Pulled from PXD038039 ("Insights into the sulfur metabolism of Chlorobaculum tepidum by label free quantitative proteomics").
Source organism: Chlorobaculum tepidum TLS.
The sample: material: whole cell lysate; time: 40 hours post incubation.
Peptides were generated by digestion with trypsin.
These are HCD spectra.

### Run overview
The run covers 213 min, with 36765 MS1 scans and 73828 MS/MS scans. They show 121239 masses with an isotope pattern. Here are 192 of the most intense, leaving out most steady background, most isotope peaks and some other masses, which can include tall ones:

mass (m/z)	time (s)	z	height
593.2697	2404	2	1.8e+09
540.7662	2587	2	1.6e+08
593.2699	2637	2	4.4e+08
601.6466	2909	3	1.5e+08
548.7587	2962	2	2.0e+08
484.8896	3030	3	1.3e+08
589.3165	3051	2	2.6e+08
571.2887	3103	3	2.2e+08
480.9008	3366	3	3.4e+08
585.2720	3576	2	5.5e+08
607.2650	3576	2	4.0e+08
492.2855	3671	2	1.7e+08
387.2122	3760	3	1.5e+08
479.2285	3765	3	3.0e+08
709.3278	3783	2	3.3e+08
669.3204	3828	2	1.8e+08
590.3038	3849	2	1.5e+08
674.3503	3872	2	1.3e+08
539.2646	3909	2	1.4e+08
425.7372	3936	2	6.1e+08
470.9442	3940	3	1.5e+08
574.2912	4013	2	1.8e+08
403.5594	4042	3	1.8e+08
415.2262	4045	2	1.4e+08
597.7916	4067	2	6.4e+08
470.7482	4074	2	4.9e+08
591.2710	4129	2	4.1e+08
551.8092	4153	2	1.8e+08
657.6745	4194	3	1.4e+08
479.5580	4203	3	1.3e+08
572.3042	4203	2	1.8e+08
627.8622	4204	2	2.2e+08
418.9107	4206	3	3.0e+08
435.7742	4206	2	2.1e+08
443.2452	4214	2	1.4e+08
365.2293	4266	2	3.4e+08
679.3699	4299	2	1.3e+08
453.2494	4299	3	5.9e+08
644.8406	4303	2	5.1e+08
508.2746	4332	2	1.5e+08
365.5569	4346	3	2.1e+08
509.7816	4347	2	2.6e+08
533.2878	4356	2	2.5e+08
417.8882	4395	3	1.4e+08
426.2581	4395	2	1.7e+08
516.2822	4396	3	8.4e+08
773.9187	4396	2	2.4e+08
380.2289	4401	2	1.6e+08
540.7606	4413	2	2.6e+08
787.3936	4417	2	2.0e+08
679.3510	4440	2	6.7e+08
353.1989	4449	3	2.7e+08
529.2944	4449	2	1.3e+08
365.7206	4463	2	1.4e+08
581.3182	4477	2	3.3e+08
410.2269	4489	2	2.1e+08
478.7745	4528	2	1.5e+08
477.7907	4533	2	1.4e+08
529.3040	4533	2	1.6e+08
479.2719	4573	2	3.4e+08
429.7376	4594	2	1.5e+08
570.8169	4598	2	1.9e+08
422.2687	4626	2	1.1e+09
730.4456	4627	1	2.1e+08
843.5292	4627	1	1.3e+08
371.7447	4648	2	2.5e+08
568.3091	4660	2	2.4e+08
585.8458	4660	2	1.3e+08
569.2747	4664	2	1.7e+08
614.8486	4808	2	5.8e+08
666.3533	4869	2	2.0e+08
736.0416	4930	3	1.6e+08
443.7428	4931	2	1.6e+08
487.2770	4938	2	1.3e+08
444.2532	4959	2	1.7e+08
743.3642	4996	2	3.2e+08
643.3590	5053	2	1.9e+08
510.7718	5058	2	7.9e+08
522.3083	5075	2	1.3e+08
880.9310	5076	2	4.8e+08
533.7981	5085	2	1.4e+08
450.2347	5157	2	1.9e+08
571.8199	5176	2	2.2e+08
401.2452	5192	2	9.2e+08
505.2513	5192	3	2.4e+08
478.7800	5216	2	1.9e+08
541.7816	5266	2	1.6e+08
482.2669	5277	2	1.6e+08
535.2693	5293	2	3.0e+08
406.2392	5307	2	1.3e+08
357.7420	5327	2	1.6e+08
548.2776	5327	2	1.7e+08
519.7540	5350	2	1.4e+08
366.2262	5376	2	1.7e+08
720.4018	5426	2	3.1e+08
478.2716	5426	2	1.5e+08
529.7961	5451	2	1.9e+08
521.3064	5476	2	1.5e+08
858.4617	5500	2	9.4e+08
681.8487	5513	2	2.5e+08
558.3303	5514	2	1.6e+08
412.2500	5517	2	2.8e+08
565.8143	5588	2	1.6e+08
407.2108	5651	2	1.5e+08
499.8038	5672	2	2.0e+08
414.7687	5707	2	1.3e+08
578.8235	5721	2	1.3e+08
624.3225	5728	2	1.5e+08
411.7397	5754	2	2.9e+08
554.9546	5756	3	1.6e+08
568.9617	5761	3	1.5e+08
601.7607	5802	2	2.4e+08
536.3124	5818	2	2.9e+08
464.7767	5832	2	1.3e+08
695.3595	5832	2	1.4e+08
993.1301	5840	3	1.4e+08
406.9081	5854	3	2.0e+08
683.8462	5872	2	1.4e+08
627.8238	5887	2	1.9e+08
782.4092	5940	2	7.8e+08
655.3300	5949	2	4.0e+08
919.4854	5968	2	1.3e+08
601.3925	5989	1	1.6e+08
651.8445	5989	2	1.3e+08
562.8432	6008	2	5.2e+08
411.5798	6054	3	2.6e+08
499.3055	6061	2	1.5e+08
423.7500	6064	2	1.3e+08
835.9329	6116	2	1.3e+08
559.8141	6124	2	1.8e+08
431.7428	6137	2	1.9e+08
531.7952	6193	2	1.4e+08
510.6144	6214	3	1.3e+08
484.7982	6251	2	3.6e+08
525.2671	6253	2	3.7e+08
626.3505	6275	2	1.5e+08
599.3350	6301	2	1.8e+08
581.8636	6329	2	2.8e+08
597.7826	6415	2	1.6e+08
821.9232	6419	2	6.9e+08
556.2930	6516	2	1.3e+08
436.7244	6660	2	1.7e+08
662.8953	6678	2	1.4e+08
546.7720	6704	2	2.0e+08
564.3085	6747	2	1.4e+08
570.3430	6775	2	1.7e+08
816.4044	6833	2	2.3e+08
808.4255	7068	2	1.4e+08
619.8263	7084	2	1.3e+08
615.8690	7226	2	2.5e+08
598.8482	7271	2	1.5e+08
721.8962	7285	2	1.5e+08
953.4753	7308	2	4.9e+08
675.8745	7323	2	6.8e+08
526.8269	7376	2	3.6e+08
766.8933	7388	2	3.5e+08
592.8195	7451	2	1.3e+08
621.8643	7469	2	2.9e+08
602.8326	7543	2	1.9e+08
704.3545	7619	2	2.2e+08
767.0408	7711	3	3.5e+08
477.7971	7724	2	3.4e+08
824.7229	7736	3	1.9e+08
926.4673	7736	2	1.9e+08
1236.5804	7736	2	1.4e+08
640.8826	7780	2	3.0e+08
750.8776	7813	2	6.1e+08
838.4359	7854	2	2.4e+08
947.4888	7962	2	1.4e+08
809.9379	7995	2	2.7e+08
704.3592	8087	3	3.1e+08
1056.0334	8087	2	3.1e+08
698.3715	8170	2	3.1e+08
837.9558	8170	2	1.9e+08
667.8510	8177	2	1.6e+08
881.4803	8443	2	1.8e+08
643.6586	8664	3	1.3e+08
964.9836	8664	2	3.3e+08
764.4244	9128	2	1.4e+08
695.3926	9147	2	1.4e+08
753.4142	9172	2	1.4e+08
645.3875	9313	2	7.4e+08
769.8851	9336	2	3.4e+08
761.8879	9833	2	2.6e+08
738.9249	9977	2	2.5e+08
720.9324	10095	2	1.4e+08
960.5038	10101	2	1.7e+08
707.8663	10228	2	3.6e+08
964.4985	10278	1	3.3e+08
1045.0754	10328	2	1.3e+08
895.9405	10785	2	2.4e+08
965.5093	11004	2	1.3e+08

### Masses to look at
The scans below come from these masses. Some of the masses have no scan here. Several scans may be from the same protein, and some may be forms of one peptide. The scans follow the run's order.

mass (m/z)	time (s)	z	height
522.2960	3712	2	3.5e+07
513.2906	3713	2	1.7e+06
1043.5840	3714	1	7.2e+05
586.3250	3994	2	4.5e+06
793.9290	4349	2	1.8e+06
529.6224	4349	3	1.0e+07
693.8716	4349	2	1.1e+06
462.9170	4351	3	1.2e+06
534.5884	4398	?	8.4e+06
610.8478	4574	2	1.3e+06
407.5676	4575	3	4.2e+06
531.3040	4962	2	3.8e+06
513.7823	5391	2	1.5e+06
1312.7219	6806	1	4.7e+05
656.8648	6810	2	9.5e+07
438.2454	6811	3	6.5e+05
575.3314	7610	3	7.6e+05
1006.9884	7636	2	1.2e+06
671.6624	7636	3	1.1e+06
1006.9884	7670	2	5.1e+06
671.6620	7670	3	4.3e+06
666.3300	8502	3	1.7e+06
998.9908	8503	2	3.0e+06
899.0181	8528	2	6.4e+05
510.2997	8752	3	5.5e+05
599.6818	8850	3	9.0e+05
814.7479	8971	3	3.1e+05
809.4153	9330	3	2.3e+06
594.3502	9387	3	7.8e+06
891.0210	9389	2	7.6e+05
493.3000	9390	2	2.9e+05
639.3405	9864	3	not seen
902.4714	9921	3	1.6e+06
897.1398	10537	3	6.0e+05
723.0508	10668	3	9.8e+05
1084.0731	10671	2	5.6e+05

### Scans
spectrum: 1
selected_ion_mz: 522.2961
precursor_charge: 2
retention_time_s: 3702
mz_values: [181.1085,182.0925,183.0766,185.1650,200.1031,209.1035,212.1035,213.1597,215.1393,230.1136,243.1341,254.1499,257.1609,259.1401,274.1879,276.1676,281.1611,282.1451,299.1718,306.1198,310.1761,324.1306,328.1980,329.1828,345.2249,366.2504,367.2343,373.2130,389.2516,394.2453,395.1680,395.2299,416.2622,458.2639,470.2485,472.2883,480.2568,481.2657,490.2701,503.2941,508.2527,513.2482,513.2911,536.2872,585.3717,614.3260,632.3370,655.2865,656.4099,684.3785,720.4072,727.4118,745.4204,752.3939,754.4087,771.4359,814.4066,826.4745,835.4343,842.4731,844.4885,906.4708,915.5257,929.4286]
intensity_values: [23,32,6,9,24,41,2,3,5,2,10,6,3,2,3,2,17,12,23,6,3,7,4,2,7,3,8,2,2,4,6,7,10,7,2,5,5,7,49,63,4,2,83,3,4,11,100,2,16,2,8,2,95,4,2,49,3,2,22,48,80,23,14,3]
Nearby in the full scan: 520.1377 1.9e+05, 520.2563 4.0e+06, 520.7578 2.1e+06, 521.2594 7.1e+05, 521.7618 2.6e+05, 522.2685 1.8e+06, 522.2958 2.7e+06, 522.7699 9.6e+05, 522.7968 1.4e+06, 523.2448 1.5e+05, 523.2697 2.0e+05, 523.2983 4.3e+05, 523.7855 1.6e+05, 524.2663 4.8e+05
What each peak is: y2 at 274.1879, y3 at 345.2249, y4 at 416.2622, y5 at 503.2941, y6 at 632.3370, y7 at 745.4204, y7++ at 373.2130, y8 at 844.4885, y9 at 915.5257, y9++ at 458.2639, b2 at 200.1031, b3 at 299.1718, y2-NH3 at 257.1609, y3-NH3 at 328.1980, y6-H2O at 614.3260, y7-H2O at 727.4118, y8-H2O at 826.4745, b2-H2O at 182.0925, b2-NH3 at 183.0766, b3-H2O at 281.1611, b3-NH3 at 282.1451, b4-H2O at 394.2453, b4-NH3 at 395.2299, b8-H2O at 752.3939, prec-H2O++ at 513.2911, VI-CO internal at 185.1650, SAA-H2O internal at 212.1035, VI internal at 213.1597, IE-CO internal at 215.1393, SAA internal at 230.1136, IE internal at 243.1341, SAAV internal at 329.1828
Interpretation: QAVIESAAVR (prob. 99%)
Protein: AcrB/AcrD/AcrF family protein (CT2047, Q8KAV4)
Looks chimeric with: HADAIM(ox)LTR, charge 2, m/z 522.27; its peaks: b2 at 209.1035, y2 at 276.1676, b3 at 324.1306, y3 at 389.2516, b4 at 395.1680, b5 at 508.2527, y4 at 536.2872, b6 at 655.2865, y6 at 720.4072, y7 at 835.4343, y8 at 906.4708

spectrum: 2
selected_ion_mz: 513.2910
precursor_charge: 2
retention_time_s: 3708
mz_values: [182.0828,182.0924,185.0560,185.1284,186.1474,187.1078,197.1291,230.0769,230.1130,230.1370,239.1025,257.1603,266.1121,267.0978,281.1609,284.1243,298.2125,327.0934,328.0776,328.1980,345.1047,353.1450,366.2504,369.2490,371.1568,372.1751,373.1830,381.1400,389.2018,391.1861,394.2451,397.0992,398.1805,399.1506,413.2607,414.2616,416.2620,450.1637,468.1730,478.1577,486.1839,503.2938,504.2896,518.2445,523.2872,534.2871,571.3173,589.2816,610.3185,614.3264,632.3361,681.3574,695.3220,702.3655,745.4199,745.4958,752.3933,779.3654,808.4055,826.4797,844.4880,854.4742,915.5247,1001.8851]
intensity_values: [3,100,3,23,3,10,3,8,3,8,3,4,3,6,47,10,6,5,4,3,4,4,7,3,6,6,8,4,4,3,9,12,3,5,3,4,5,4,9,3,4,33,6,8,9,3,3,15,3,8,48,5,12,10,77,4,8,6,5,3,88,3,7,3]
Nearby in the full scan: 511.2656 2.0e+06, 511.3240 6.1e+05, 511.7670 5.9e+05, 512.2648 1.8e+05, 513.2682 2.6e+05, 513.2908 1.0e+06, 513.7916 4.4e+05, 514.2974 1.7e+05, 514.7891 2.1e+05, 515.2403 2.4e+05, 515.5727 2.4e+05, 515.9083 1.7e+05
What each peak is: none made
Interpretation: unknown

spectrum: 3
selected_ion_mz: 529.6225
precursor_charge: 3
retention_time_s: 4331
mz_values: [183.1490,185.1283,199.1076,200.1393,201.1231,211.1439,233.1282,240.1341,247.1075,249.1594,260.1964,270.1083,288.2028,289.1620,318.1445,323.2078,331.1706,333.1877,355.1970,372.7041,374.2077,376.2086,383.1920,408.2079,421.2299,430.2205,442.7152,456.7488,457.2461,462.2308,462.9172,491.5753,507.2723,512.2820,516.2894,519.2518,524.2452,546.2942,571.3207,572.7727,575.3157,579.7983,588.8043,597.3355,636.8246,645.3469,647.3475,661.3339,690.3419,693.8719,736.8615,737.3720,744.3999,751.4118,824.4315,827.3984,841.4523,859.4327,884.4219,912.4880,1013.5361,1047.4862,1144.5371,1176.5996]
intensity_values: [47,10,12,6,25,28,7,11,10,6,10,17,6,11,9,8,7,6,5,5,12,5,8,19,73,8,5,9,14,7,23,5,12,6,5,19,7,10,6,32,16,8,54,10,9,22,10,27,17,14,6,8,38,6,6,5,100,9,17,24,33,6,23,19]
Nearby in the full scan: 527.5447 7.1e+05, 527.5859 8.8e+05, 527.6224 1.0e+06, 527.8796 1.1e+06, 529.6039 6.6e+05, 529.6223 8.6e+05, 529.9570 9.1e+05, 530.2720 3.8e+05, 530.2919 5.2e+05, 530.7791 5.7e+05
What each peak is: y2 at 289.1620, y4 at 519.2518, y5 at 647.3475, y6 at 744.3999, y6++ at 372.7041, y7 at 841.4523, y7++ at 421.2299, y8 at 912.4880, y8++ at 456.7488, y9 at 1013.5361, y9++ at 507.2723, y10 at 1176.5996, y10++ at 588.8043, y11++ at 645.3469, y12++ at 693.8719, y12+++ at 462.9172, b2 at 201.1231, y7-NH3 at 824.4315, y10-H2O++ at 579.7983, PL-CO internal at 183.1490, PL internal at 211.1439, PPK internal at 323.2078, PLY internal at 374.2077, PLYTA internal at 546.2942
Interpretation: ISPLYTAPPKTENR (prob. 99%)
Protein: AcrB/AcrD/AcrF family protein (CT2047, Q8KAV4)

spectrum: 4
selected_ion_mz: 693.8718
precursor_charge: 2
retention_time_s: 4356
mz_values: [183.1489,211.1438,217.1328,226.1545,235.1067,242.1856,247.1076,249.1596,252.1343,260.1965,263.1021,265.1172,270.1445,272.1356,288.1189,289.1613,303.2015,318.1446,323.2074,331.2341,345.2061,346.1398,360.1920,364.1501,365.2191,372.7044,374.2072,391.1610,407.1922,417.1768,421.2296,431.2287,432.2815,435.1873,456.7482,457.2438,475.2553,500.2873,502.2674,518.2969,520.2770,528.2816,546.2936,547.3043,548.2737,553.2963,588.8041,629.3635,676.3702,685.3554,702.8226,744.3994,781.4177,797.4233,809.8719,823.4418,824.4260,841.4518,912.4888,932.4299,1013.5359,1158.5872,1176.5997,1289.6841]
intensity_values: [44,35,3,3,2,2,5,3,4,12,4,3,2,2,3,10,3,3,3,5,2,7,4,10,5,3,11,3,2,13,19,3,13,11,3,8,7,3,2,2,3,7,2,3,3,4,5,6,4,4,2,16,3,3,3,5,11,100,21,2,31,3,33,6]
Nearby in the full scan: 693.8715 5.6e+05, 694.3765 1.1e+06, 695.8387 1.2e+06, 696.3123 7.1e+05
Against scan 3, the neutral mass is about 200.12 Da lighter. The two peak together, so the shorter may have broken off the longer in the ion source. Recurring here: that scan's y6++, y7, y7++, y8, y8++, y9, y10 and y10++.
What each peak is: y2 at 289.1613, y6 at 744.3994, y6++ at 372.7044, y7 at 841.4518, y7++ at 421.2296, y8 at 912.4888, y8++ at 456.7482, y9 at 1013.5359, y10 at 1176.5997, y10++ at 588.8041, y11 at 1289.6841, b2 at 211.1438, b3 at 374.2072, b4 at 475.2553, b5 at 546.2936, y2-NH3 at 272.1356, y7-H2O at 823.4418, y7-NH3 at 824.4260, y10-H2O at 1158.5872, b4-H2O at 457.2438, b5-H2O at 528.2816, a2 at 183.1489, a5 at 518.2969, prec-NH3++ at 685.3554, PK internal at 226.1545, YT-H2O internal at 247.1076, TAP-H2O internal at 252.1343, YT internal at 265.1172, TAP internal at 270.1445, PPK internal at 323.2074, PPKTE internal at 553.2963
Interpretation: PLYTAPPKTENR (prob. 99%)
Protein: AcrB/AcrD/AcrF family protein (CT2047, Q8KAV4)

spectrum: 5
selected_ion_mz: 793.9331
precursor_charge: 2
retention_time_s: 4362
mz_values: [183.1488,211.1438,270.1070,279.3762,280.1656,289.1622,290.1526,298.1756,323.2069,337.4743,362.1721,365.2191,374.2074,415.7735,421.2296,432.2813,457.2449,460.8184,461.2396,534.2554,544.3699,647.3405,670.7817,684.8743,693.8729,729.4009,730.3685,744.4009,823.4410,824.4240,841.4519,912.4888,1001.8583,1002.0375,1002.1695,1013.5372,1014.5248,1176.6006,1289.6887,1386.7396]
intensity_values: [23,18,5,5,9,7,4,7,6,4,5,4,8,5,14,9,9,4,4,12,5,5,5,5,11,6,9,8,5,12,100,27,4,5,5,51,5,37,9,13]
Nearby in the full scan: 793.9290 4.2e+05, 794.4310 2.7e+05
The same neutral mass as scan 3, at another charge. Recurring here: that scan's y5, y6, y7, y7++, y8, y9, y10 and y12++.
What each peak is: y2 at 289.1622, y5 at 647.3405, y6 at 744.4009, y7 at 841.4519, y7++ at 421.2296, y8 at 912.4888, y9 at 1013.5372, y10 at 1176.6006, y11 at 1289.6887, y12 at 1386.7396, y12++ at 693.8729, b3 at 298.1756, y7-H2O at 823.4410, y7-NH3 at 824.4240, b3-H2O at 280.1656, PL-CO internal at 183.1488, PL internal at 211.1438, PPK internal at 323.2069, PLY internal at 374.2074, SPLY internal at 461.2396
Interpretation: ISPLYTAPPKTENR (prob. 99%)
Protein: AcrB/AcrD/AcrF family protein (CT2047, Q8KAV4)

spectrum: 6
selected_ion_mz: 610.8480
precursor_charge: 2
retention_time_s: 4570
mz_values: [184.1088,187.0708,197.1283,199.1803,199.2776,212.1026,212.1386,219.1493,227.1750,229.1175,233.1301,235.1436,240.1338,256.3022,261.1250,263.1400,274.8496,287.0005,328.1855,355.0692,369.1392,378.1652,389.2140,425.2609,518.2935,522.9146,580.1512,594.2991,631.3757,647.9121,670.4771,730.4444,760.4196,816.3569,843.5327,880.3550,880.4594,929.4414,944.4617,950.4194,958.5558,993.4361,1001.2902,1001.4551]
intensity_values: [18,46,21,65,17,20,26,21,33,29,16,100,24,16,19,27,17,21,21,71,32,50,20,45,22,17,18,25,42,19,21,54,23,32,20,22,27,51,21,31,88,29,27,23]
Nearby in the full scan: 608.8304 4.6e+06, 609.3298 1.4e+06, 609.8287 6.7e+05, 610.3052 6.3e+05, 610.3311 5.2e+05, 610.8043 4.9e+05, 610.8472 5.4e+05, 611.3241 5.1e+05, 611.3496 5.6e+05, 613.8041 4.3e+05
What each peak is: y4 at 518.2935, y5 at 631.3757, y6 at 730.4444, y7 at 843.5327, y8 at 958.5558, b2 at 263.1400, b3 at 378.1652, a2 at 235.1436, DLV internal at 328.1855
Interpretation: VYDLVINKEK (prob. 99%)
Protein: AcrB/AcrD/AcrF family protein (CT2047, Q8KAV4)

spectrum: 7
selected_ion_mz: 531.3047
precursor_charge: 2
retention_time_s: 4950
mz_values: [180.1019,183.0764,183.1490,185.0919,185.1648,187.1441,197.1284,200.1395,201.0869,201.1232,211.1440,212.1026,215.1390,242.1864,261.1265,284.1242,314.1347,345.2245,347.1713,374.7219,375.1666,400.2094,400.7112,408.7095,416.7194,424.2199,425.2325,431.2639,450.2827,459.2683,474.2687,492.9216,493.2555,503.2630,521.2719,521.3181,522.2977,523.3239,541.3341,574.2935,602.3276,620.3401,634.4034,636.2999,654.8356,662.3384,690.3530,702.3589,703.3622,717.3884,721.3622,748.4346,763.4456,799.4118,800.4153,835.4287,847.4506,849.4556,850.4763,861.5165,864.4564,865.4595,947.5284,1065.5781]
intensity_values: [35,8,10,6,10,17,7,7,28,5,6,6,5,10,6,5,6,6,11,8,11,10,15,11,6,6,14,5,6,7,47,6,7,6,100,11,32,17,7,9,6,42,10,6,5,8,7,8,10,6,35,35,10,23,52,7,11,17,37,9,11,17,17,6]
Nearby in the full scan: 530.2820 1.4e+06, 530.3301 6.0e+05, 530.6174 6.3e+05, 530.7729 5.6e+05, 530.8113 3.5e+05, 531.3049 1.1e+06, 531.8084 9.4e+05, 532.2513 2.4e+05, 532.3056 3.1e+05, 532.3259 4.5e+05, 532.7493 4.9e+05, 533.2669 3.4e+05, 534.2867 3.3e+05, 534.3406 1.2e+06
What each peak is: y4 at 424.2199, y5 at 521.2719, y6 at 620.3401, y7 at 748.4346, y7++ at 374.7219, y8 at 861.5165, y8++ at 431.2639, b2 at 201.0869, b5 at 541.3341, b2-H2O at 183.0764, b5-H2O at 523.3239, prec-H2O++ at 522.2977, PGG internal at 212.1026, PGGY internal at 375.1666
Interpretation: EAIKVPGGYK (prob. 99%)
Protein: AcrB/AcrD/AcrF family protein (CT2047, Q8KAV4)

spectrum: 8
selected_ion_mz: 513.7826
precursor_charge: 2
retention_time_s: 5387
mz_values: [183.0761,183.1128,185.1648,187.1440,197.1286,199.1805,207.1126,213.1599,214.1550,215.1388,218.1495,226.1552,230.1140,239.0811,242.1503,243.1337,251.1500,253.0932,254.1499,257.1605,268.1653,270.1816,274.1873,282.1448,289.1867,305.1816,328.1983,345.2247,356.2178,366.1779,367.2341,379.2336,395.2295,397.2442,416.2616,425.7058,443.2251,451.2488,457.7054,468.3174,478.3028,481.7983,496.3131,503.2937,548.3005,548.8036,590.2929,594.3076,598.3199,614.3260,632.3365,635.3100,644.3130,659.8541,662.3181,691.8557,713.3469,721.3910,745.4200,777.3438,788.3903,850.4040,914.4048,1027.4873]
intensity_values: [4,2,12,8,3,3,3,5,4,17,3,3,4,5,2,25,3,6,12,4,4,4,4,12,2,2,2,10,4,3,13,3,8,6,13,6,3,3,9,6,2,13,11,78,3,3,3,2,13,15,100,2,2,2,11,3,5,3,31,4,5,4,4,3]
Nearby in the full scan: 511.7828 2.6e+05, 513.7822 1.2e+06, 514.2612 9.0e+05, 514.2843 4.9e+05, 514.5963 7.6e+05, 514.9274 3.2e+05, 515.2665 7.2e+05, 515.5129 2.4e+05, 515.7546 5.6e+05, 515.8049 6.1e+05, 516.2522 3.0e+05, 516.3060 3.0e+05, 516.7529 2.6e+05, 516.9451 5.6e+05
Relative to scan 1, the neutral mass is about 17.03 Da lighter. Shared peaks include that scan's y2, y3, y4, y5, y6 and y7. Moved by the same mass: scan 1's b2 to 183.0761, b3 to 282.1448.
What each peak is: y2 at 274.1873, y3 at 345.2247, y4 at 416.2616, y5 at 503.2937, y6 at 632.3365, y7 at 745.4200, b2 at 183.0761, b3 at 282.1448, b4 at 395.2295, y2-NH3 at 257.1605, y3-NH3 at 328.1983, y6-H2O at 614.3260, a3 at 254.1499, a4 at 367.2341, VI-CO internal at 185.1648, VI internal at 213.1599, IE-CO internal at 215.1388, SAA internal at 230.1140, AAV internal at 242.1503, IE internal at 243.1337
Interpretation: (pyro)-QAVIESAAVR (prob. 99%)
Protein: AcrB/AcrD/AcrF family protein (CT2047, Q8KAV4)

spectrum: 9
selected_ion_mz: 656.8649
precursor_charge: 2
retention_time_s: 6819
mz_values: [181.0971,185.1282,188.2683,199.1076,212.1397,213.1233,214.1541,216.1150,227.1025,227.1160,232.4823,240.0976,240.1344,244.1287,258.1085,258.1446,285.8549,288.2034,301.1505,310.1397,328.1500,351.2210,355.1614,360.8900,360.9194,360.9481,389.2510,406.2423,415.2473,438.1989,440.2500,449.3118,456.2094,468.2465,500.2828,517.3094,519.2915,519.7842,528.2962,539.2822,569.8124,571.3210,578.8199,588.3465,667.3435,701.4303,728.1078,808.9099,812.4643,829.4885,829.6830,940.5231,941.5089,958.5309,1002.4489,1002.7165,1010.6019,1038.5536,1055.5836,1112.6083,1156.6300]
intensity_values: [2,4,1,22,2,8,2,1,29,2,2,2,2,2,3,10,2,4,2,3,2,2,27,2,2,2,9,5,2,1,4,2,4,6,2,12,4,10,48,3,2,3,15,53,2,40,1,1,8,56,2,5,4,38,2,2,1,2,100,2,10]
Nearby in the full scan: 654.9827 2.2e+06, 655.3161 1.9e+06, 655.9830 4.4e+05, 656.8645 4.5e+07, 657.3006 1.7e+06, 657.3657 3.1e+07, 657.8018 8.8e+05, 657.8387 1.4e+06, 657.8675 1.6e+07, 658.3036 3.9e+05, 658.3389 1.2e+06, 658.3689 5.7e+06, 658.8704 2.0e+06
What each peak is: y2 at 288.2034, y3 at 389.2510, y4 at 517.3094, y5 at 588.3465, y6 at 701.4303, y6++ at 351.2210, y7 at 829.4885, y7++ at 415.2473, y8 at 958.5309, y9 at 1055.5836, y9++ at 528.2962, y10 at 1156.6300, y10++ at 578.8199, b3 at 258.1446, y4-NH3 at 500.2828, y5-NH3 at 571.3210, y7-NH3 at 812.4643, y7-H2O++ at 406.2423, y8-H2O at 940.5231, y8-NH3 at 941.5089, y9-NH3 at 1038.5536, y9-H2O++ at 519.2915, y9-NH3++ at 519.7842, y10-H2O++ at 569.8124, b3-H2O at 240.1344, TP-H2O internal at 181.0971, IA internal at 185.1282, TP internal at 199.1076, PE internal at 227.1025, EQ-H2O internal at 240.0976, EQ internal at 258.1085, AQT internal at 301.1505, TPE-H2O internal at 310.1397, TPE internal at 328.1500, PEQ internal at 355.1614, TPEQ internal at 456.2094, PEQI internal at 468.2465, PEQIA internal at 539.2822, PEQIAQ internal at 667.3435
Interpretation: GVTPEQIAQTLR (prob. 99%)
Protein: AcrB/AcrD/AcrF family protein (CT2047, Q8KAV4)

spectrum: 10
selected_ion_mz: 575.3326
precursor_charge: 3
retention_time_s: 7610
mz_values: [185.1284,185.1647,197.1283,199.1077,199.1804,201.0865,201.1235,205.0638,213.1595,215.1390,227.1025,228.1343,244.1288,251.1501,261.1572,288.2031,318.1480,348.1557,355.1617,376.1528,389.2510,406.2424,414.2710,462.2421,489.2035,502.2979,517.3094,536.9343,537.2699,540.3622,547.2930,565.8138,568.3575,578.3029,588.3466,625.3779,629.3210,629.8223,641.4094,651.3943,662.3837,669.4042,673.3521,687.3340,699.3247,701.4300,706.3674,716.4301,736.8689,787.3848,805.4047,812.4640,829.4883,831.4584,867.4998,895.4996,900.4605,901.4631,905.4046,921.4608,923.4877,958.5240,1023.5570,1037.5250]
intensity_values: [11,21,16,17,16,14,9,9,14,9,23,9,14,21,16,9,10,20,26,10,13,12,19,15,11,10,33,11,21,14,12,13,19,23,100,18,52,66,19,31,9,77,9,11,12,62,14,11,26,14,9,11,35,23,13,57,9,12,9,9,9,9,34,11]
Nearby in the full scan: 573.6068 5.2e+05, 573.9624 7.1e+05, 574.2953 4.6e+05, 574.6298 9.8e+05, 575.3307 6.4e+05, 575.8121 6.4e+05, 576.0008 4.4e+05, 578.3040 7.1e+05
Compared with scan 9, the neutral mass is about 411.26 Da heavier. The peaks in common include scan 9's y2, y3, y4, y5, y6, y7 and y8. Shifted by that mass: scan 9's b3 to 669.4042 (b7 here).
What each peak is: y2 at 288.2031, y3 at 389.2510, y4 at 517.3094, y5 at 588.3466, y6 at 701.4300, y7 at 829.4883, y8 at 958.5240, b6 at 568.3575, b7 at 669.4042, b9 at 895.4996, b10 at 1023.5570, y7-NH3 at 812.4640, y7-H2O++ at 406.2424, b7-H2O at 651.3943, a6 at 540.3622, a7 at 641.4094, a9 at 867.4998, PEQ internal at 355.1617
Interpretation: AALRGVTPEQIAQTLR (prob. 99%)
Protein: AcrB/AcrD/AcrF family protein (CT2047, Q8KAV4)

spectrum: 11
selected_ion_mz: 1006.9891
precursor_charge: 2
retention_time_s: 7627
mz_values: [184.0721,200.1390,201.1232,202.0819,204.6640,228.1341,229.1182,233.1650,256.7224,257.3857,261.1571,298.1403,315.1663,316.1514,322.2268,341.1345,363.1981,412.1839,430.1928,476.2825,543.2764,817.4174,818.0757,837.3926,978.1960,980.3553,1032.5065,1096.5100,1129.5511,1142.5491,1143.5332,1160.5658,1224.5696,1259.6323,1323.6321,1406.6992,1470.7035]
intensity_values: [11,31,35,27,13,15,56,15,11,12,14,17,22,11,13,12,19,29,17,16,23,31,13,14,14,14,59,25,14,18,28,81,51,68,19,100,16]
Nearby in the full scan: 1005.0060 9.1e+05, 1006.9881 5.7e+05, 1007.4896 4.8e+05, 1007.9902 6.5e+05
What each peak is: y3 at 363.1981, y4 at 476.2825, y10 at 1096.5100, y11 at 1224.5696, y12 at 1323.6321, y13 at 1470.7035, b2 at 229.1182, b3 at 316.1514, b4 at 430.1928, b5 at 543.2764, y8-CH4SO at 817.4174, y10-CH4SO at 1032.5065, y11-CH4SO at 1160.5658, y12-CH4SO at 1259.6323, y13-CH4SO at 1406.6992, b3-H2O at 298.1403, b4-H2O at 412.1839, a2 at 201.1232, LSN internal at 315.1663
Interpretation: DLSNIFVQSQGM(ox)NSLTSR (prob. 99%)
Protein: AcrB/AcrD/AcrF family protein (CT2047, Q8KAV4)

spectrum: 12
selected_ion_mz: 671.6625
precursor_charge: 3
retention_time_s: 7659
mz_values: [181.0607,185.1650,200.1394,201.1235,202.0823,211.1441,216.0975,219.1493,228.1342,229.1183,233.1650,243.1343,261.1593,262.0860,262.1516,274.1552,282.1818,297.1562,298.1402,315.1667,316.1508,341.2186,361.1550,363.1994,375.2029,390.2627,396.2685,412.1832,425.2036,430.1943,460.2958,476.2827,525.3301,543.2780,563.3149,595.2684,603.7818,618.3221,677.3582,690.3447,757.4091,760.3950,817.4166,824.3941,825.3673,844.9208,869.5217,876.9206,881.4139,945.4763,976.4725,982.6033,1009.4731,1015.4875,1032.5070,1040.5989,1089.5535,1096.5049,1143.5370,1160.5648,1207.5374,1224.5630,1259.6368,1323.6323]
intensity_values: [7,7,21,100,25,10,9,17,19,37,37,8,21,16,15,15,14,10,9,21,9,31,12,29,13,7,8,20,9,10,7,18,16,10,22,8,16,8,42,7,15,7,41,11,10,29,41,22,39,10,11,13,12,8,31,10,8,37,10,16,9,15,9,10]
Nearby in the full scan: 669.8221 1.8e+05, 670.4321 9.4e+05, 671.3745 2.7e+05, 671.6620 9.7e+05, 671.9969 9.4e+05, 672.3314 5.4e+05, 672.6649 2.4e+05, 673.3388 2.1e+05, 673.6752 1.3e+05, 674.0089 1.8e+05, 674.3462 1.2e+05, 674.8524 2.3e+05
The same neutral mass as scan 11, at another charge. Recurring here: scan 11's b3, b4, b5, y3, y4, y10, y11 and y12.
What each peak is: y2 at 262.1516, y3 at 363.1994, y4 at 476.2827, y5 at 563.3149, y6 at 677.3582, y7 at 824.3941, y8 at 881.4139, y9 at 1009.4731, y10 at 1096.5049, y11 at 1224.5630, y12 at 1323.6323, b2 at 229.1183, b3 at 316.1508, b4 at 430.1943, b5 at 543.2780, b6 at 690.3447, y7-CH4SO at 760.3950, y8-CH4SO at 817.4166, y9-CH4SO at 945.4763, y10-CH4SO at 1032.5070, y11-CH4SO at 1160.5648, y11-NH3 at 1207.5374, y11-H2O++ at 603.7818, y12-CH4SO at 1259.6368, b3-H2O at 298.1402, b4-H2O at 412.1832, a2 at 201.1235, NI-CO internal at 200.1394, SN internal at 202.0823, QS internal at 216.0975, NI internal at 228.1342, IF-CO internal at 233.1650, IF internal at 261.1593, M(ox)N internal at 262.0860, LSN-H2O internal at 297.1562, LSN internal at 315.1667, NIF internal at 375.2029
Interpretation: DLSNIFVQSQGM(ox)NSLTSR (prob. 99%)
Protein: AcrB/AcrD/AcrF family protein (CT2047, Q8KAV4)

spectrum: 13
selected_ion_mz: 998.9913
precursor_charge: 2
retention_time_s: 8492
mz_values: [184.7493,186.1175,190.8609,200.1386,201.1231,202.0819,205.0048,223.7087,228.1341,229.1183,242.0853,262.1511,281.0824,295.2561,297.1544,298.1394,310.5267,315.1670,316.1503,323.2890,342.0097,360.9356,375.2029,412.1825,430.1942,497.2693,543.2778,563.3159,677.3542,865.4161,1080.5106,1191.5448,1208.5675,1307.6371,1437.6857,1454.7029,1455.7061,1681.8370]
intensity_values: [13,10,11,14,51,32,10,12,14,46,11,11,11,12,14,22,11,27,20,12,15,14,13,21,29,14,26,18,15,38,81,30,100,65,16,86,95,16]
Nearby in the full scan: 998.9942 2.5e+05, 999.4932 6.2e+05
Against scan 11, the neutral mass is about 16.00 Da lighter. Shared peaks include scan 11's b2, b3, b4 and b5. Shifted by that mass: that scan's y10 to 1080.5106, y11 to 1208.5675, y12 to 1307.6371, y13 to 1454.7029.
What each peak is: y2 at 262.1511, y5 at 563.3159, y6 at 677.3542, y8 at 865.4161, y10 at 1080.5106, y11 at 1208.5675, y12 at 1307.6371, y13 at 1454.7029, y15 at 1681.8370, b2 at 229.1183, b3 at 316.1503, b4 at 430.1942, b5 at 543.2778, y11-NH3 at 1191.5448, y13-NH3 at 1437.6857, b3-H2O at 298.1394, b4-H2O at 412.1825, a2 at 201.1231, NI-CO internal at 200.1386, SN internal at 202.0819, NI internal at 228.1341, LSN-H2O internal at 297.1544, LSN internal at 315.1670, NIF internal at 375.2029, y13 isotope at 1455.7061
Interpretation: DLSNIFVQSQGMNSLTSR (prob. 99%)
Protein: AcrB/AcrD/AcrF family protein (CT2047, Q8KAV4)

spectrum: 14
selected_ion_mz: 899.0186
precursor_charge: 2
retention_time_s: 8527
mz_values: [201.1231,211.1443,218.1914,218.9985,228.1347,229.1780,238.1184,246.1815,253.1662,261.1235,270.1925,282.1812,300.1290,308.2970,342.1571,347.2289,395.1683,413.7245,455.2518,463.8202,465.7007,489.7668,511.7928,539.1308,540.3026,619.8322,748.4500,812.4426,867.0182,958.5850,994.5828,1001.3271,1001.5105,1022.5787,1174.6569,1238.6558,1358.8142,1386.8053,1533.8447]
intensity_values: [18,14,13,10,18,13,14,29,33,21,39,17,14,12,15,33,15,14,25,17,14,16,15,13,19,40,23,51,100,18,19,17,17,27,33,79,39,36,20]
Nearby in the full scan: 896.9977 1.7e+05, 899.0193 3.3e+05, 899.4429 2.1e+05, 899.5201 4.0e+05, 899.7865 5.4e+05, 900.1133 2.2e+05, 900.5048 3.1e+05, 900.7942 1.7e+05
What each peak is: y2 at 246.1815, y3 at 347.2289, b2 at 270.1925, b7 at 812.4426, b8++ at 455.2518, b9 at 1022.5787, b9++ at 511.7928, b11 at 1238.6558, b11++ at 619.8322, b2-NH3 at 253.1662, b7-CH4SO at 748.4500, b9-CH4SO at 958.5850, b11-CH4SO at 1174.6569, b13-CH4SO at 1386.8053, b14-H2O at 1533.8447, a9 at 994.5828, prec-CH4SO++ at 867.0182, PLSEL internal at 540.3026
Interpretation: LRPGM(ox)QIPLSELVTVK (prob. 90%)
Protein: AcrB/AcrD/AcrF family protein (CT2047, Q8KAV4)

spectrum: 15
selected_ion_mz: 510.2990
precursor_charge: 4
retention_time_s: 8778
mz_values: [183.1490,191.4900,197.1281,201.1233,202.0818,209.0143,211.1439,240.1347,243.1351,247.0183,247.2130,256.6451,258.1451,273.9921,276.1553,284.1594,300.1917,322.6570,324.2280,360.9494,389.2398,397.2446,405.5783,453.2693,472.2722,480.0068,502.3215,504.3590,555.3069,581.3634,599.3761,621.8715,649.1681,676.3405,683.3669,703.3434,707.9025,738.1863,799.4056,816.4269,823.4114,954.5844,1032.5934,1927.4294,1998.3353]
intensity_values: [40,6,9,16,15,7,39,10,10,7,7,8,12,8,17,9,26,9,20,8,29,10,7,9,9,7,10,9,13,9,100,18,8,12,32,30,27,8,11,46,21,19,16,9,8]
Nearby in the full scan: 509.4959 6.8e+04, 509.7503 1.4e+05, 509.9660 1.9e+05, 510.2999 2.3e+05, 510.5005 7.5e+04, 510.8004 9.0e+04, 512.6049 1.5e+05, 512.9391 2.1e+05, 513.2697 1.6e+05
What each peak is: y2 at 276.1553, y9 at 1032.5934, y11++ at 621.8715, b5 at 555.3069, b6 at 683.3669, y2-H2O at 258.1451
Interpretation: LRPGMQIPLSELVTVKEK (prob. 90%)
Protein: AcrB/AcrD/AcrF family protein (CT2047, Q8KAV4)
Looks chimeric with: ISNMKELLPILEK, charge 3, m/z 509.97; its peaks: b2 at 201.1233, y3 at 389.2398, y4 at 502.3215, y5 at 599.3761, b6 at 703.3434, b7 at 816.4269, y8 at 954.5844

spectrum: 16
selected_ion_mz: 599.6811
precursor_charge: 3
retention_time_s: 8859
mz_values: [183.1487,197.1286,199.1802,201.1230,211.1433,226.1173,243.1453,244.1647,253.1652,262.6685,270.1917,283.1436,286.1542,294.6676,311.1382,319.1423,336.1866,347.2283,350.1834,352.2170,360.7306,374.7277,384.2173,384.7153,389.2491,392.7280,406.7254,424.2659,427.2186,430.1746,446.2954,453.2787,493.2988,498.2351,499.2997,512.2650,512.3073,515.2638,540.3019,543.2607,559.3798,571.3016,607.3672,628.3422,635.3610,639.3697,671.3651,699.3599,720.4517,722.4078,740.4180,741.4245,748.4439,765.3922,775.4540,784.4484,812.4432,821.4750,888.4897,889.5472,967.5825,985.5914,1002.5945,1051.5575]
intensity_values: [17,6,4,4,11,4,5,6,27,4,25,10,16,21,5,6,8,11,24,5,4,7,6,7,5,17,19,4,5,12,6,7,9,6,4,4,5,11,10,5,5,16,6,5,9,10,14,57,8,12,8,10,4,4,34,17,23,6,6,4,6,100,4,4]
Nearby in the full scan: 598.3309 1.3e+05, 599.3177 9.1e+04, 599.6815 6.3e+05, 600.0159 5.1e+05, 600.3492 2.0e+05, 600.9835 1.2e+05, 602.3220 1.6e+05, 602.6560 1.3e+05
The same neutral mass as scan 14, at another charge, but 6 min later. Shared peaks include that scan's b2, b7 and y3.
What each peak is: y3 at 347.2283, y4 at 446.2954, y5 at 559.3798, y7 at 775.4540, y9 at 985.5914, y9++ at 493.2988, b2 at 270.1917, b4 at 424.2659, b5 at 571.3016, b5++ at 286.1542, b6 at 699.3599, b6++ at 350.1834, b7 at 812.4432, b7++ at 406.7254, y9-H2O at 967.5825, b2-NH3 at 253.1652, b6-CH4SO at 635.3610, b7-CH4SO at 748.4439, a6 at 671.3651, a7 at 784.4484, IP-CO internal at 183.1487, LS internal at 201.1230, IP internal at 211.1433, PLSE internal at 427.2186, PGM(ox)Q internal at 430.1746, PLSEL internal at 540.3019, PGM(ox)QI internal at 543.2607, PLSELV internal at 639.3697
Interpretation: LRPGM(ox)QIPLSELVTVK (prob. 99%)
Protein: AcrB/AcrD/AcrF family protein (CT2047, Q8KAV4)

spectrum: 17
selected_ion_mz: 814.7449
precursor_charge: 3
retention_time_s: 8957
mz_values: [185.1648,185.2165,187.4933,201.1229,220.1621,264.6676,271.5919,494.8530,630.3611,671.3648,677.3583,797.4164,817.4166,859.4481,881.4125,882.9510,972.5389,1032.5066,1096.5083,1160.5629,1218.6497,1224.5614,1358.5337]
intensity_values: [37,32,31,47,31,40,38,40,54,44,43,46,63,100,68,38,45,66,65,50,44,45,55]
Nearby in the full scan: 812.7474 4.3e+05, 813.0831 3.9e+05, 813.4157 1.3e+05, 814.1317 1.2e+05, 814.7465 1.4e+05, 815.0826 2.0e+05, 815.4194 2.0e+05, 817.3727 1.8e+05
Relative to scan 12, the neutral mass is about 429.25 Da heavier. Shared peaks include scan 12's y6, y8, y10 and y11. Shifted by that mass: scan 12's b4 to 859.4481 (b8 here), b5 to 972.5389 (b9 here).
What each peak is: y6 at 677.3583, y8 at 881.4125, y10 at 1096.5083, y11 at 1224.5614, b8 at 859.4481, b9 at 972.5389, b11 at 1218.6497, y8-CH4SO at 817.4166, y10-CH4SO at 1032.5066, y11-CH4SO at 1160.5629
Interpretation: TSLKDLSNIFVQSQGM(ox)NSLTSR (prob. 90%)
Protein: AcrB/AcrD/AcrF family protein (CT2047, Q8KAV4)

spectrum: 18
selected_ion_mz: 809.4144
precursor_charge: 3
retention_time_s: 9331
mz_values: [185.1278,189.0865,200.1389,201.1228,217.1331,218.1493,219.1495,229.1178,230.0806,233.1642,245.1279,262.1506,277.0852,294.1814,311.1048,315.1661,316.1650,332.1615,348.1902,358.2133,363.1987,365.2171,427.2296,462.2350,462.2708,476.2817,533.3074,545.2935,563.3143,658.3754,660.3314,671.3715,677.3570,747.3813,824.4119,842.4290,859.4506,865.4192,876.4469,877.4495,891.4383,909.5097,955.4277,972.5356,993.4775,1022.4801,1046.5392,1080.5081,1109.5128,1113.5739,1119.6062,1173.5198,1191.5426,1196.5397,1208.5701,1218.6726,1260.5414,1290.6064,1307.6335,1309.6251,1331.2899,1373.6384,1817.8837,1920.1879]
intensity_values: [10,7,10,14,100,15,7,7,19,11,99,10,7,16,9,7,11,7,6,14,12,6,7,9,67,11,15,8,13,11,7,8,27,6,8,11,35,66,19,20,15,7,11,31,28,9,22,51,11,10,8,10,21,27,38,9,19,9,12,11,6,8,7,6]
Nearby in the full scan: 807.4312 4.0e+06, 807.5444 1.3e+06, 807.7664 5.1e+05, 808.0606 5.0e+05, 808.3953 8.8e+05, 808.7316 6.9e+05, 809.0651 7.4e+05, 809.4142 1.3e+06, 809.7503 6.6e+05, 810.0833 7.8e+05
Against scan 17, the neutral mass is about 15.99 Da lighter. Shared peaks include that scan's b8, b9, b11 and y6. Shifted by that mass: scan 17's y8 to 865.4192, y10 to 1080.5081, y11 to 1208.5701.
What each peak is: y2 at 262.1506, y3 at 363.1987, y4 at 476.2817, y5 at 563.3143, y6 at 677.3570, y8 at 865.4192, y9 at 993.4775, y10 at 1080.5081, y11 at 1208.5701, y12 at 1307.6335, b2 at 189.0865, b5 at 545.2935, b6 at 658.3754, b8 at 859.4506, b9 at 972.5356, b10 at 1119.6062, b11 at 1218.6726, y6-NH3 at 660.3314, y11-NH3 at 1191.5426, y12-NH3 at 1290.6064, b8-NH3 at 842.4290, SL internal at 201.1228, DL internal at 229.1178, LSN internal at 315.1661, SNIF internal at 462.2350
Interpretation: TSLKDLSNIFVQSQGMNSLTSR (prob. 99%)
Protein: AcrB/AcrD/AcrF family protein (CT2047, Q8KAV4)

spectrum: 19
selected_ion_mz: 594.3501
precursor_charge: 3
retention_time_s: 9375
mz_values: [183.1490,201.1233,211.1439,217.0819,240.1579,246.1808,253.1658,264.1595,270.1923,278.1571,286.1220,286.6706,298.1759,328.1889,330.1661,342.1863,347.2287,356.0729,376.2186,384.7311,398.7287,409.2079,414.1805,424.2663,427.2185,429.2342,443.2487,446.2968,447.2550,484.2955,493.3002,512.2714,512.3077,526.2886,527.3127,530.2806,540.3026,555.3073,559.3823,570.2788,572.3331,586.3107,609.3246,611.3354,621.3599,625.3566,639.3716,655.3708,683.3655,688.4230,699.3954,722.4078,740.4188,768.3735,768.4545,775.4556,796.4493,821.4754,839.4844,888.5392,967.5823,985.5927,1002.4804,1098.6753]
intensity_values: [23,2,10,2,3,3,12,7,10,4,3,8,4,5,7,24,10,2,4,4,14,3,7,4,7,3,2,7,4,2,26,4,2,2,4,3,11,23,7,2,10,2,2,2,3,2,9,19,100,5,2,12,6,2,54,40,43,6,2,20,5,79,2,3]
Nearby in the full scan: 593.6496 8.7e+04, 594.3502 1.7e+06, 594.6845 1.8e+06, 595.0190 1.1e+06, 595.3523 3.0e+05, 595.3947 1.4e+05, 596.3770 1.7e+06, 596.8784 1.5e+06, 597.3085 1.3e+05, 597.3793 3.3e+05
Relative to scan 16, this peptide measures about 15.99 Da lighter. Shared peaks include scan 16's b2, b4, y3, y4, y5, y7, y9 and y9++. Moved by the same mass, divided by the ion's charge: that scan's b5 to 555.3073, b5++ to 278.1571, b6 to 683.3655, b6++ to 342.1863, b7 to 796.4493.
What each peak is: y2 at 246.1808, y3 at 347.2287, y4 at 446.2968, y5 at 559.3823, y6 at 688.4230, y7 at 775.4556, y8 at 888.5392, y9 at 985.5927, y9++ at 493.3002, y10 at 1098.6753, b2 at 270.1923, b4 at 424.2663, b5 at 555.3073, b5++ at 278.1571, b6 at 683.3655, b6++ at 342.1863, b7 at 796.4493, b7++ at 398.7287, b8++ at 447.2550, y9-H2O at 967.5823, y9-H2O++ at 484.2955, y13-NH3++ at 699.3954, b2-NH3 at 253.1658, a5 at 527.3127, a6 at 655.3708, a7 at 768.4545, IP-CO internal at 183.1490, LS internal at 201.1233, IP internal at 211.1439, SE internal at 217.0819, PGM internal at 286.1220, PLS internal at 298.1759, LSE internal at 330.1661, PGMQ internal at 414.1805, PLSE internal at 427.2185, SELV internal at 429.2342, LSEL internal at 443.2487, PLSEL internal at 540.3026, PLSELV internal at 639.3716
Interpretation: LRPGMQIPLSELVTVK (prob. 99%)
Protein: AcrB/AcrD/AcrF family protein (CT2047, Q8KAV4)

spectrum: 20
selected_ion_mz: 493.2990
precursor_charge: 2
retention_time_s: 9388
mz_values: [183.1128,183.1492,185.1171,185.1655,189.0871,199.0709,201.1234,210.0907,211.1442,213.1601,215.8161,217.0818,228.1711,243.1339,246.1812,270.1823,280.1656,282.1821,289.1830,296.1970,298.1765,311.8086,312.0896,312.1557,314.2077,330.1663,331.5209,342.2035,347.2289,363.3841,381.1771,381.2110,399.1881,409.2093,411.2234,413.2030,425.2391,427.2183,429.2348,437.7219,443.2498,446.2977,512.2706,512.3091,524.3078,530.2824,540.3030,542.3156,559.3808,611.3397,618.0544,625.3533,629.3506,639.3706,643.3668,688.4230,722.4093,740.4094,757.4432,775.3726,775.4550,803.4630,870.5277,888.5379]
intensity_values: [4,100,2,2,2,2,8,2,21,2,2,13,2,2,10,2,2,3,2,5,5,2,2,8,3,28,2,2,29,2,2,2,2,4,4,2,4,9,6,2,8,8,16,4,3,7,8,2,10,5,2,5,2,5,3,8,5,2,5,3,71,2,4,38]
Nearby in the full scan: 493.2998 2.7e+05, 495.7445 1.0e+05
Relative to scan 19, this peptide measures about 795.45 Da lighter. Shared peaks include scan 19's y2, y3, y4, y5, y6, y7 and y8.
What each peak is: y2 at 246.1812, y3 at 347.2289, y4 at 446.2977, y5 at 559.3808, y6 at 688.4230, y7 at 775.4550, y8 at 888.5379, b2 at 211.1442, b3 at 298.1765, b4 at 427.2183, b5 at 540.3030, b6 at 639.3706, y2-H2O at 228.1711, y7-H2O at 757.4432, y8-H2O at 870.5277, b3-H2O at 280.1656, b4-H2O at 409.2093, b7-H2O at 722.4093, a2 at 183.1492, a3 at 270.1823, a5 at 512.3091, LS-H2O internal at 183.1128, LV-CO internal at 185.1655, SE-CO internal at 189.0871, SE-H2O internal at 199.0709, LS internal at 201.1234, LV internal at 213.1601, SE internal at 217.0818, EL internal at 243.1339, LVT-H2O internal at 296.1970, LSE-H2O internal at 312.1557, LVT internal at 314.2077, LSE internal at 330.1663, ELV internal at 342.2035, SELV internal at 429.2348, LSEL internal at 443.2498
Interpretation: PLSELVTVK (prob. 99%)
Protein: AcrB/AcrD/AcrF family protein (CT2047, Q8KAV4)

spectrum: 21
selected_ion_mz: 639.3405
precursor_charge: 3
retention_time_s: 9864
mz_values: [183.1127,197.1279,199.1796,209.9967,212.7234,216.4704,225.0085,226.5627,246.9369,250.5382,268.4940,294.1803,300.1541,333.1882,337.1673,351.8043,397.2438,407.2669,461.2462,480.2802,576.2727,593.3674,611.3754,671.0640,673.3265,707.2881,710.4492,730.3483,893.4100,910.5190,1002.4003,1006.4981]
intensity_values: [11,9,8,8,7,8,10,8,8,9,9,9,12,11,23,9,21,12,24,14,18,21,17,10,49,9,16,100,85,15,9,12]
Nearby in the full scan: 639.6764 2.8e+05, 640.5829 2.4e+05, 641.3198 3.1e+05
What each peak is: y3 at 333.1882, y4 at 461.2462, y5 at 576.2727, y6 at 673.3265, y6++ at 337.1673, y7 at 730.3483, y8 at 893.4100, y9 at 1006.4981, b2 at 197.1279, b4 at 397.2438, b6 at 611.3754, b7 at 710.4492, b9 at 910.5190, b5-H2O at 480.2802, b6-H2O at 593.3674, VAE internal at 300.1541
Interpretation: PVLSTIVAEIYGPDQASR (prob. 99%)
Protein: AcrB/AcrD/AcrF family protein (CT2047, Q8KAV4)

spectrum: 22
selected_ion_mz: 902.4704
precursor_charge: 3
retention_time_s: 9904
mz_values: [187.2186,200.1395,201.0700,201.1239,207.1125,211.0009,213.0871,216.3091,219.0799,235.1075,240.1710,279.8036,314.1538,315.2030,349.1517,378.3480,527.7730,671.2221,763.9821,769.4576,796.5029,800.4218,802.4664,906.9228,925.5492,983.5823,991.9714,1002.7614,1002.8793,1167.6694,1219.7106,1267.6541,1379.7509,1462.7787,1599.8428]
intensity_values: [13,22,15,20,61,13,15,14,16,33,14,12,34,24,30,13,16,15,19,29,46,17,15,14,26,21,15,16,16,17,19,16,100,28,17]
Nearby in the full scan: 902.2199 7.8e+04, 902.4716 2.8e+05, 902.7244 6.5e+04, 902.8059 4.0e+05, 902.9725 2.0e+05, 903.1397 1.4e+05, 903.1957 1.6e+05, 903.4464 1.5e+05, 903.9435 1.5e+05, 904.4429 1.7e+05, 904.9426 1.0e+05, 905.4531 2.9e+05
What each peak is: y7 at 796.5029, y8 at 925.5492, y10 at 1167.6694, y12 at 1379.7509, b2 at 219.0799, y13-CH4SO at 1462.7787, y14-CH4SO at 1599.8428, b2-H2O at 201.0700, b3-H2O at 314.1538
Interpretation: MSLAGVDVGLVHM(ox)PDEIEPVAIQLR (prob. 60%)
Protein: AcrB/AcrD/AcrF family protein (CT2047, Q8KAV4), if the peptide is right

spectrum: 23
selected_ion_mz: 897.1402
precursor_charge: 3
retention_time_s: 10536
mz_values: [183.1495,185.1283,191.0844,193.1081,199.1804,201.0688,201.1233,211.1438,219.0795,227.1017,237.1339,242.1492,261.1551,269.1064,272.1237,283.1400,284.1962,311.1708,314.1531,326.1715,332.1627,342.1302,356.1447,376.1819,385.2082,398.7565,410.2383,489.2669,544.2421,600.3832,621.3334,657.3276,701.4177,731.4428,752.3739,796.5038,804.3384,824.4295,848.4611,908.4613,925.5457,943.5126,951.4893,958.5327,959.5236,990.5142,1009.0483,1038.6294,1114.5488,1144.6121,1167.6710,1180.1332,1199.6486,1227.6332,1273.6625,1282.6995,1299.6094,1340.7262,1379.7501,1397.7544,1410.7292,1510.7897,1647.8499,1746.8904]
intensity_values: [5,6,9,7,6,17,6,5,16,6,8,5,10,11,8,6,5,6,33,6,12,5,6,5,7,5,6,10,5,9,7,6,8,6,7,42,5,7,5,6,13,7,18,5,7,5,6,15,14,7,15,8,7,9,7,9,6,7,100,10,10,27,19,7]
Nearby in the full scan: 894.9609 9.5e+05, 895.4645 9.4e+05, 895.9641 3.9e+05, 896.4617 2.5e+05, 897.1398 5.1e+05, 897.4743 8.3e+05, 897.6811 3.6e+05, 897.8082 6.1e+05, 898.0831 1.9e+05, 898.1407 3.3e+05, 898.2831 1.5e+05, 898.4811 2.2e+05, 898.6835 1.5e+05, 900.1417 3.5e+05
What each peak is: y5 at 600.3832, y7 at 796.5038, y7++ at 398.7565, y8 at 925.5457, y9 at 1038.6294, y10 at 1167.6710, y11 at 1282.6995, y12 at 1379.7501, y13 at 1510.7897, y14 at 1647.8499, y14++ at 824.4295, b2 at 219.0795, b3 at 332.1627, b2-H2O at 201.0688, b3-H2O at 314.1531, a2 at 191.0844, LA internal at 185.1283, SL internal at 201.1233, EP internal at 227.1017, VH internal at 237.1339, IQ internal at 242.1492, HM internal at 269.1064, GVD internal at 272.1237, VAI internal at 284.1962, EPV internal at 326.1715, PDE internal at 342.1302, DVGL internal at 385.2082
Interpretation: MSLAGVDVGLVHMPDEIEPVAIQLR (prob. 99%)
Protein: AcrB/AcrD/AcrF family protein (CT2047, Q8KAV4)

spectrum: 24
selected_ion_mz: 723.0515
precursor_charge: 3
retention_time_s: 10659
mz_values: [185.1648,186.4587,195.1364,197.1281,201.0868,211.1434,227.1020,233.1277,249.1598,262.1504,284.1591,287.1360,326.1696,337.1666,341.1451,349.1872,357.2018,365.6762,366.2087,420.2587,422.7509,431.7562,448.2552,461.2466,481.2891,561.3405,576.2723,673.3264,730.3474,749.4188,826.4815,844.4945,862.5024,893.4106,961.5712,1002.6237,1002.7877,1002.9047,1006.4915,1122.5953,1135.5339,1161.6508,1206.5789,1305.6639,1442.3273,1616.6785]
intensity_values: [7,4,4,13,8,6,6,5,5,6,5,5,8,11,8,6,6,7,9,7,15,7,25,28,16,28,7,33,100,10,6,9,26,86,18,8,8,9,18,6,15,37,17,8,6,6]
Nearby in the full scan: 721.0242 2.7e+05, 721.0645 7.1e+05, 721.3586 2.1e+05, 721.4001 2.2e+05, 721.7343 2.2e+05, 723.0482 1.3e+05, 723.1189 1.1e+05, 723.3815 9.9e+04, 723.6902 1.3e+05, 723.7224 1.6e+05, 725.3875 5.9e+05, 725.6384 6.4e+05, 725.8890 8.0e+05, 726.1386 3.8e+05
Relative to scan 21, the neutral mass is about 251.13 Da heavier. Recurring here: scan 21's y4, y5, y6, y6++, y7, y8 and y9. Shifted by that mass: scan 21's b2 to 448.2552 (b5 here), b6 to 862.5024 (b9 here), b7 to 961.5712 (b10 here), b9 to 1161.6508 (b12 here).
What each peak is: y2 at 262.1504, y4 at 461.2466, y5 at 576.2723, y6 at 673.3264, y6++ at 337.1666, y7 at 730.3474, y7++ at 365.6762, y8 at 893.4106, y9 at 1006.4915, y10 at 1135.5339, y11 at 1206.5789, b4 at 349.1872, b5 at 448.2552, b6 at 561.3405, b8 at 749.4188, b9 at 862.5024, b10 at 961.5712, b12 at 1161.6508, b9-H2O at 844.4945, a5 at 420.2587, PV internal at 197.1281, AE internal at 201.0868, QAS internal at 287.1360, PDQ internal at 341.1451
Interpretation: PGPPVLSTIVAEIYGPDQASR (prob. 99%)
Protein: AcrB/AcrD/AcrF family protein (CT2047, Q8KAV4)

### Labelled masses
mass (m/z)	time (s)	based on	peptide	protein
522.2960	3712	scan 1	QAVIESAAVR	AcrB/AcrD/AcrF family protein (Q8KAV4)
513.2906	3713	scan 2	unlabelled	-
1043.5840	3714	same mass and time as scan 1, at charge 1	QAVIESAAVR	AcrB/AcrD/AcrF family protein (Q8KAV4)
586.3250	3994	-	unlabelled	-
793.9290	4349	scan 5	ISPLYTAPPKTENR	AcrB/AcrD/AcrF family protein (Q8KAV4)
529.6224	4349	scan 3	ISPLYTAPPKTENR	AcrB/AcrD/AcrF family protein (Q8KAV4)
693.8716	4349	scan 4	PLYTAPPKTENR	AcrB/AcrD/AcrF family protein (Q8KAV4)
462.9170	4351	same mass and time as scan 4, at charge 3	PLYTAPPKTENR	AcrB/AcrD/AcrF family protein (Q8KAV4)
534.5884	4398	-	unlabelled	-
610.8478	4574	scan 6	VYDLVINKEK	AcrB/AcrD/AcrF family protein (Q8KAV4)
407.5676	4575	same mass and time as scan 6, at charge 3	VYDLVINKEK	AcrB/AcrD/AcrF family protein (Q8KAV4)
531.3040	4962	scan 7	EAIKVPGGYK	AcrB/AcrD/AcrF family protein (Q8KAV4)
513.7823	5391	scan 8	(pyro)-QAVIESAAVR	AcrB/AcrD/AcrF family protein (Q8KAV4)
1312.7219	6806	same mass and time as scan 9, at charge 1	GVTPEQIAQTLR	AcrB/AcrD/AcrF family protein (Q8KAV4)
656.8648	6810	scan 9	GVTPEQIAQTLR	AcrB/AcrD/AcrF family protein (Q8KAV4)
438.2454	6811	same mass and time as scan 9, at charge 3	GVTPEQIAQTLR	AcrB/AcrD/AcrF family protein (Q8KAV4)
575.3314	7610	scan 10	AALRGVTPEQIAQTLR	AcrB/AcrD/AcrF family protein (Q8KAV4)
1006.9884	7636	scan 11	DLSNIFVQSQGM(ox)NSLTSR	AcrB/AcrD/AcrF family protein (Q8KAV4)
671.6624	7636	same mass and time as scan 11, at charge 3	DLSNIFVQSQGM(ox)NSLTSR	AcrB/AcrD/AcrF family protein (Q8KAV4)
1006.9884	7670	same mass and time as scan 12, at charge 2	DLSNIFVQSQGM(ox)NSLTSR	AcrB/AcrD/AcrF family protein (Q8KAV4)
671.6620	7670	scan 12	DLSNIFVQSQGM(ox)NSLTSR	AcrB/AcrD/AcrF family protein (Q8KAV4)
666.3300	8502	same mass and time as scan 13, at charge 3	DLSNIFVQSQGMNSLTSR	AcrB/AcrD/AcrF family protein (Q8KAV4)
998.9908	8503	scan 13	DLSNIFVQSQGMNSLTSR	AcrB/AcrD/AcrF family protein (Q8KAV4)
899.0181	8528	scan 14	LRPGM(ox)QIPLSELVTVK	AcrB/AcrD/AcrF family protein (Q8KAV4)
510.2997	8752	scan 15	LRPGMQIPLSELVTVKEK	AcrB/AcrD/AcrF family protein (Q8KAV4)
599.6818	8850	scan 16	LRPGM(ox)QIPLSELVTVK	AcrB/AcrD/AcrF family protein (Q8KAV4)
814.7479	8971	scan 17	TSLKDLSNIFVQSQGM(ox)NSLTSR	AcrB/AcrD/AcrF family protein (Q8KAV4)
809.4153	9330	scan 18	TSLKDLSNIFVQSQGMNSLTSR	AcrB/AcrD/AcrF family protein (Q8KAV4)
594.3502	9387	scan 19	LRPGMQIPLSELVTVK	AcrB/AcrD/AcrF family protein (Q8KAV4)
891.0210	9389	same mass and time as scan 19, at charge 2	LRPGMQIPLSELVTVK	AcrB/AcrD/AcrF family protein (Q8KAV4)
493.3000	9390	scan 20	PLSELVTVK	AcrB/AcrD/AcrF family protein (Q8KAV4)
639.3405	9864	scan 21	PVLSTIVAEIYGPDQASR	AcrB/AcrD/AcrF family protein (Q8KAV4)
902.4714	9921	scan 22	MSLAGVDVGLVHM(ox)PDEIEPVAIQLR (uncertain)	AcrB/AcrD/AcrF family protein (Q8KAV4), if the peptide is right
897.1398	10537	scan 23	MSLAGVDVGLVHMPDEIEPVAIQLR	AcrB/AcrD/AcrF family protein (Q8KAV4)
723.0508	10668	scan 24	PGPPVLSTIVAEIYGPDQASR	AcrB/AcrD/AcrF family protein (Q8KAV4)
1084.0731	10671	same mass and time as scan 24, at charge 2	PGPPVLSTIVAEIYGPDQASR	AcrB/AcrD/AcrF family protein (Q8KAV4)

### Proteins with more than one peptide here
- Scans 1, 3, 4, 5, 6, 7, 8, 9, 10, 11, 12, 13, 14, 15, 16, 17, 18, 19, 20, 21, 23 and 24: 15 peptides of AcrB/AcrD/AcrF family protein (CT2047, Q8KAV4). These scans cover residues 684-704, 734-784, 791-830, 870-893 and 1000-1009 of its 1077 residues. Scan 22 may belong here too.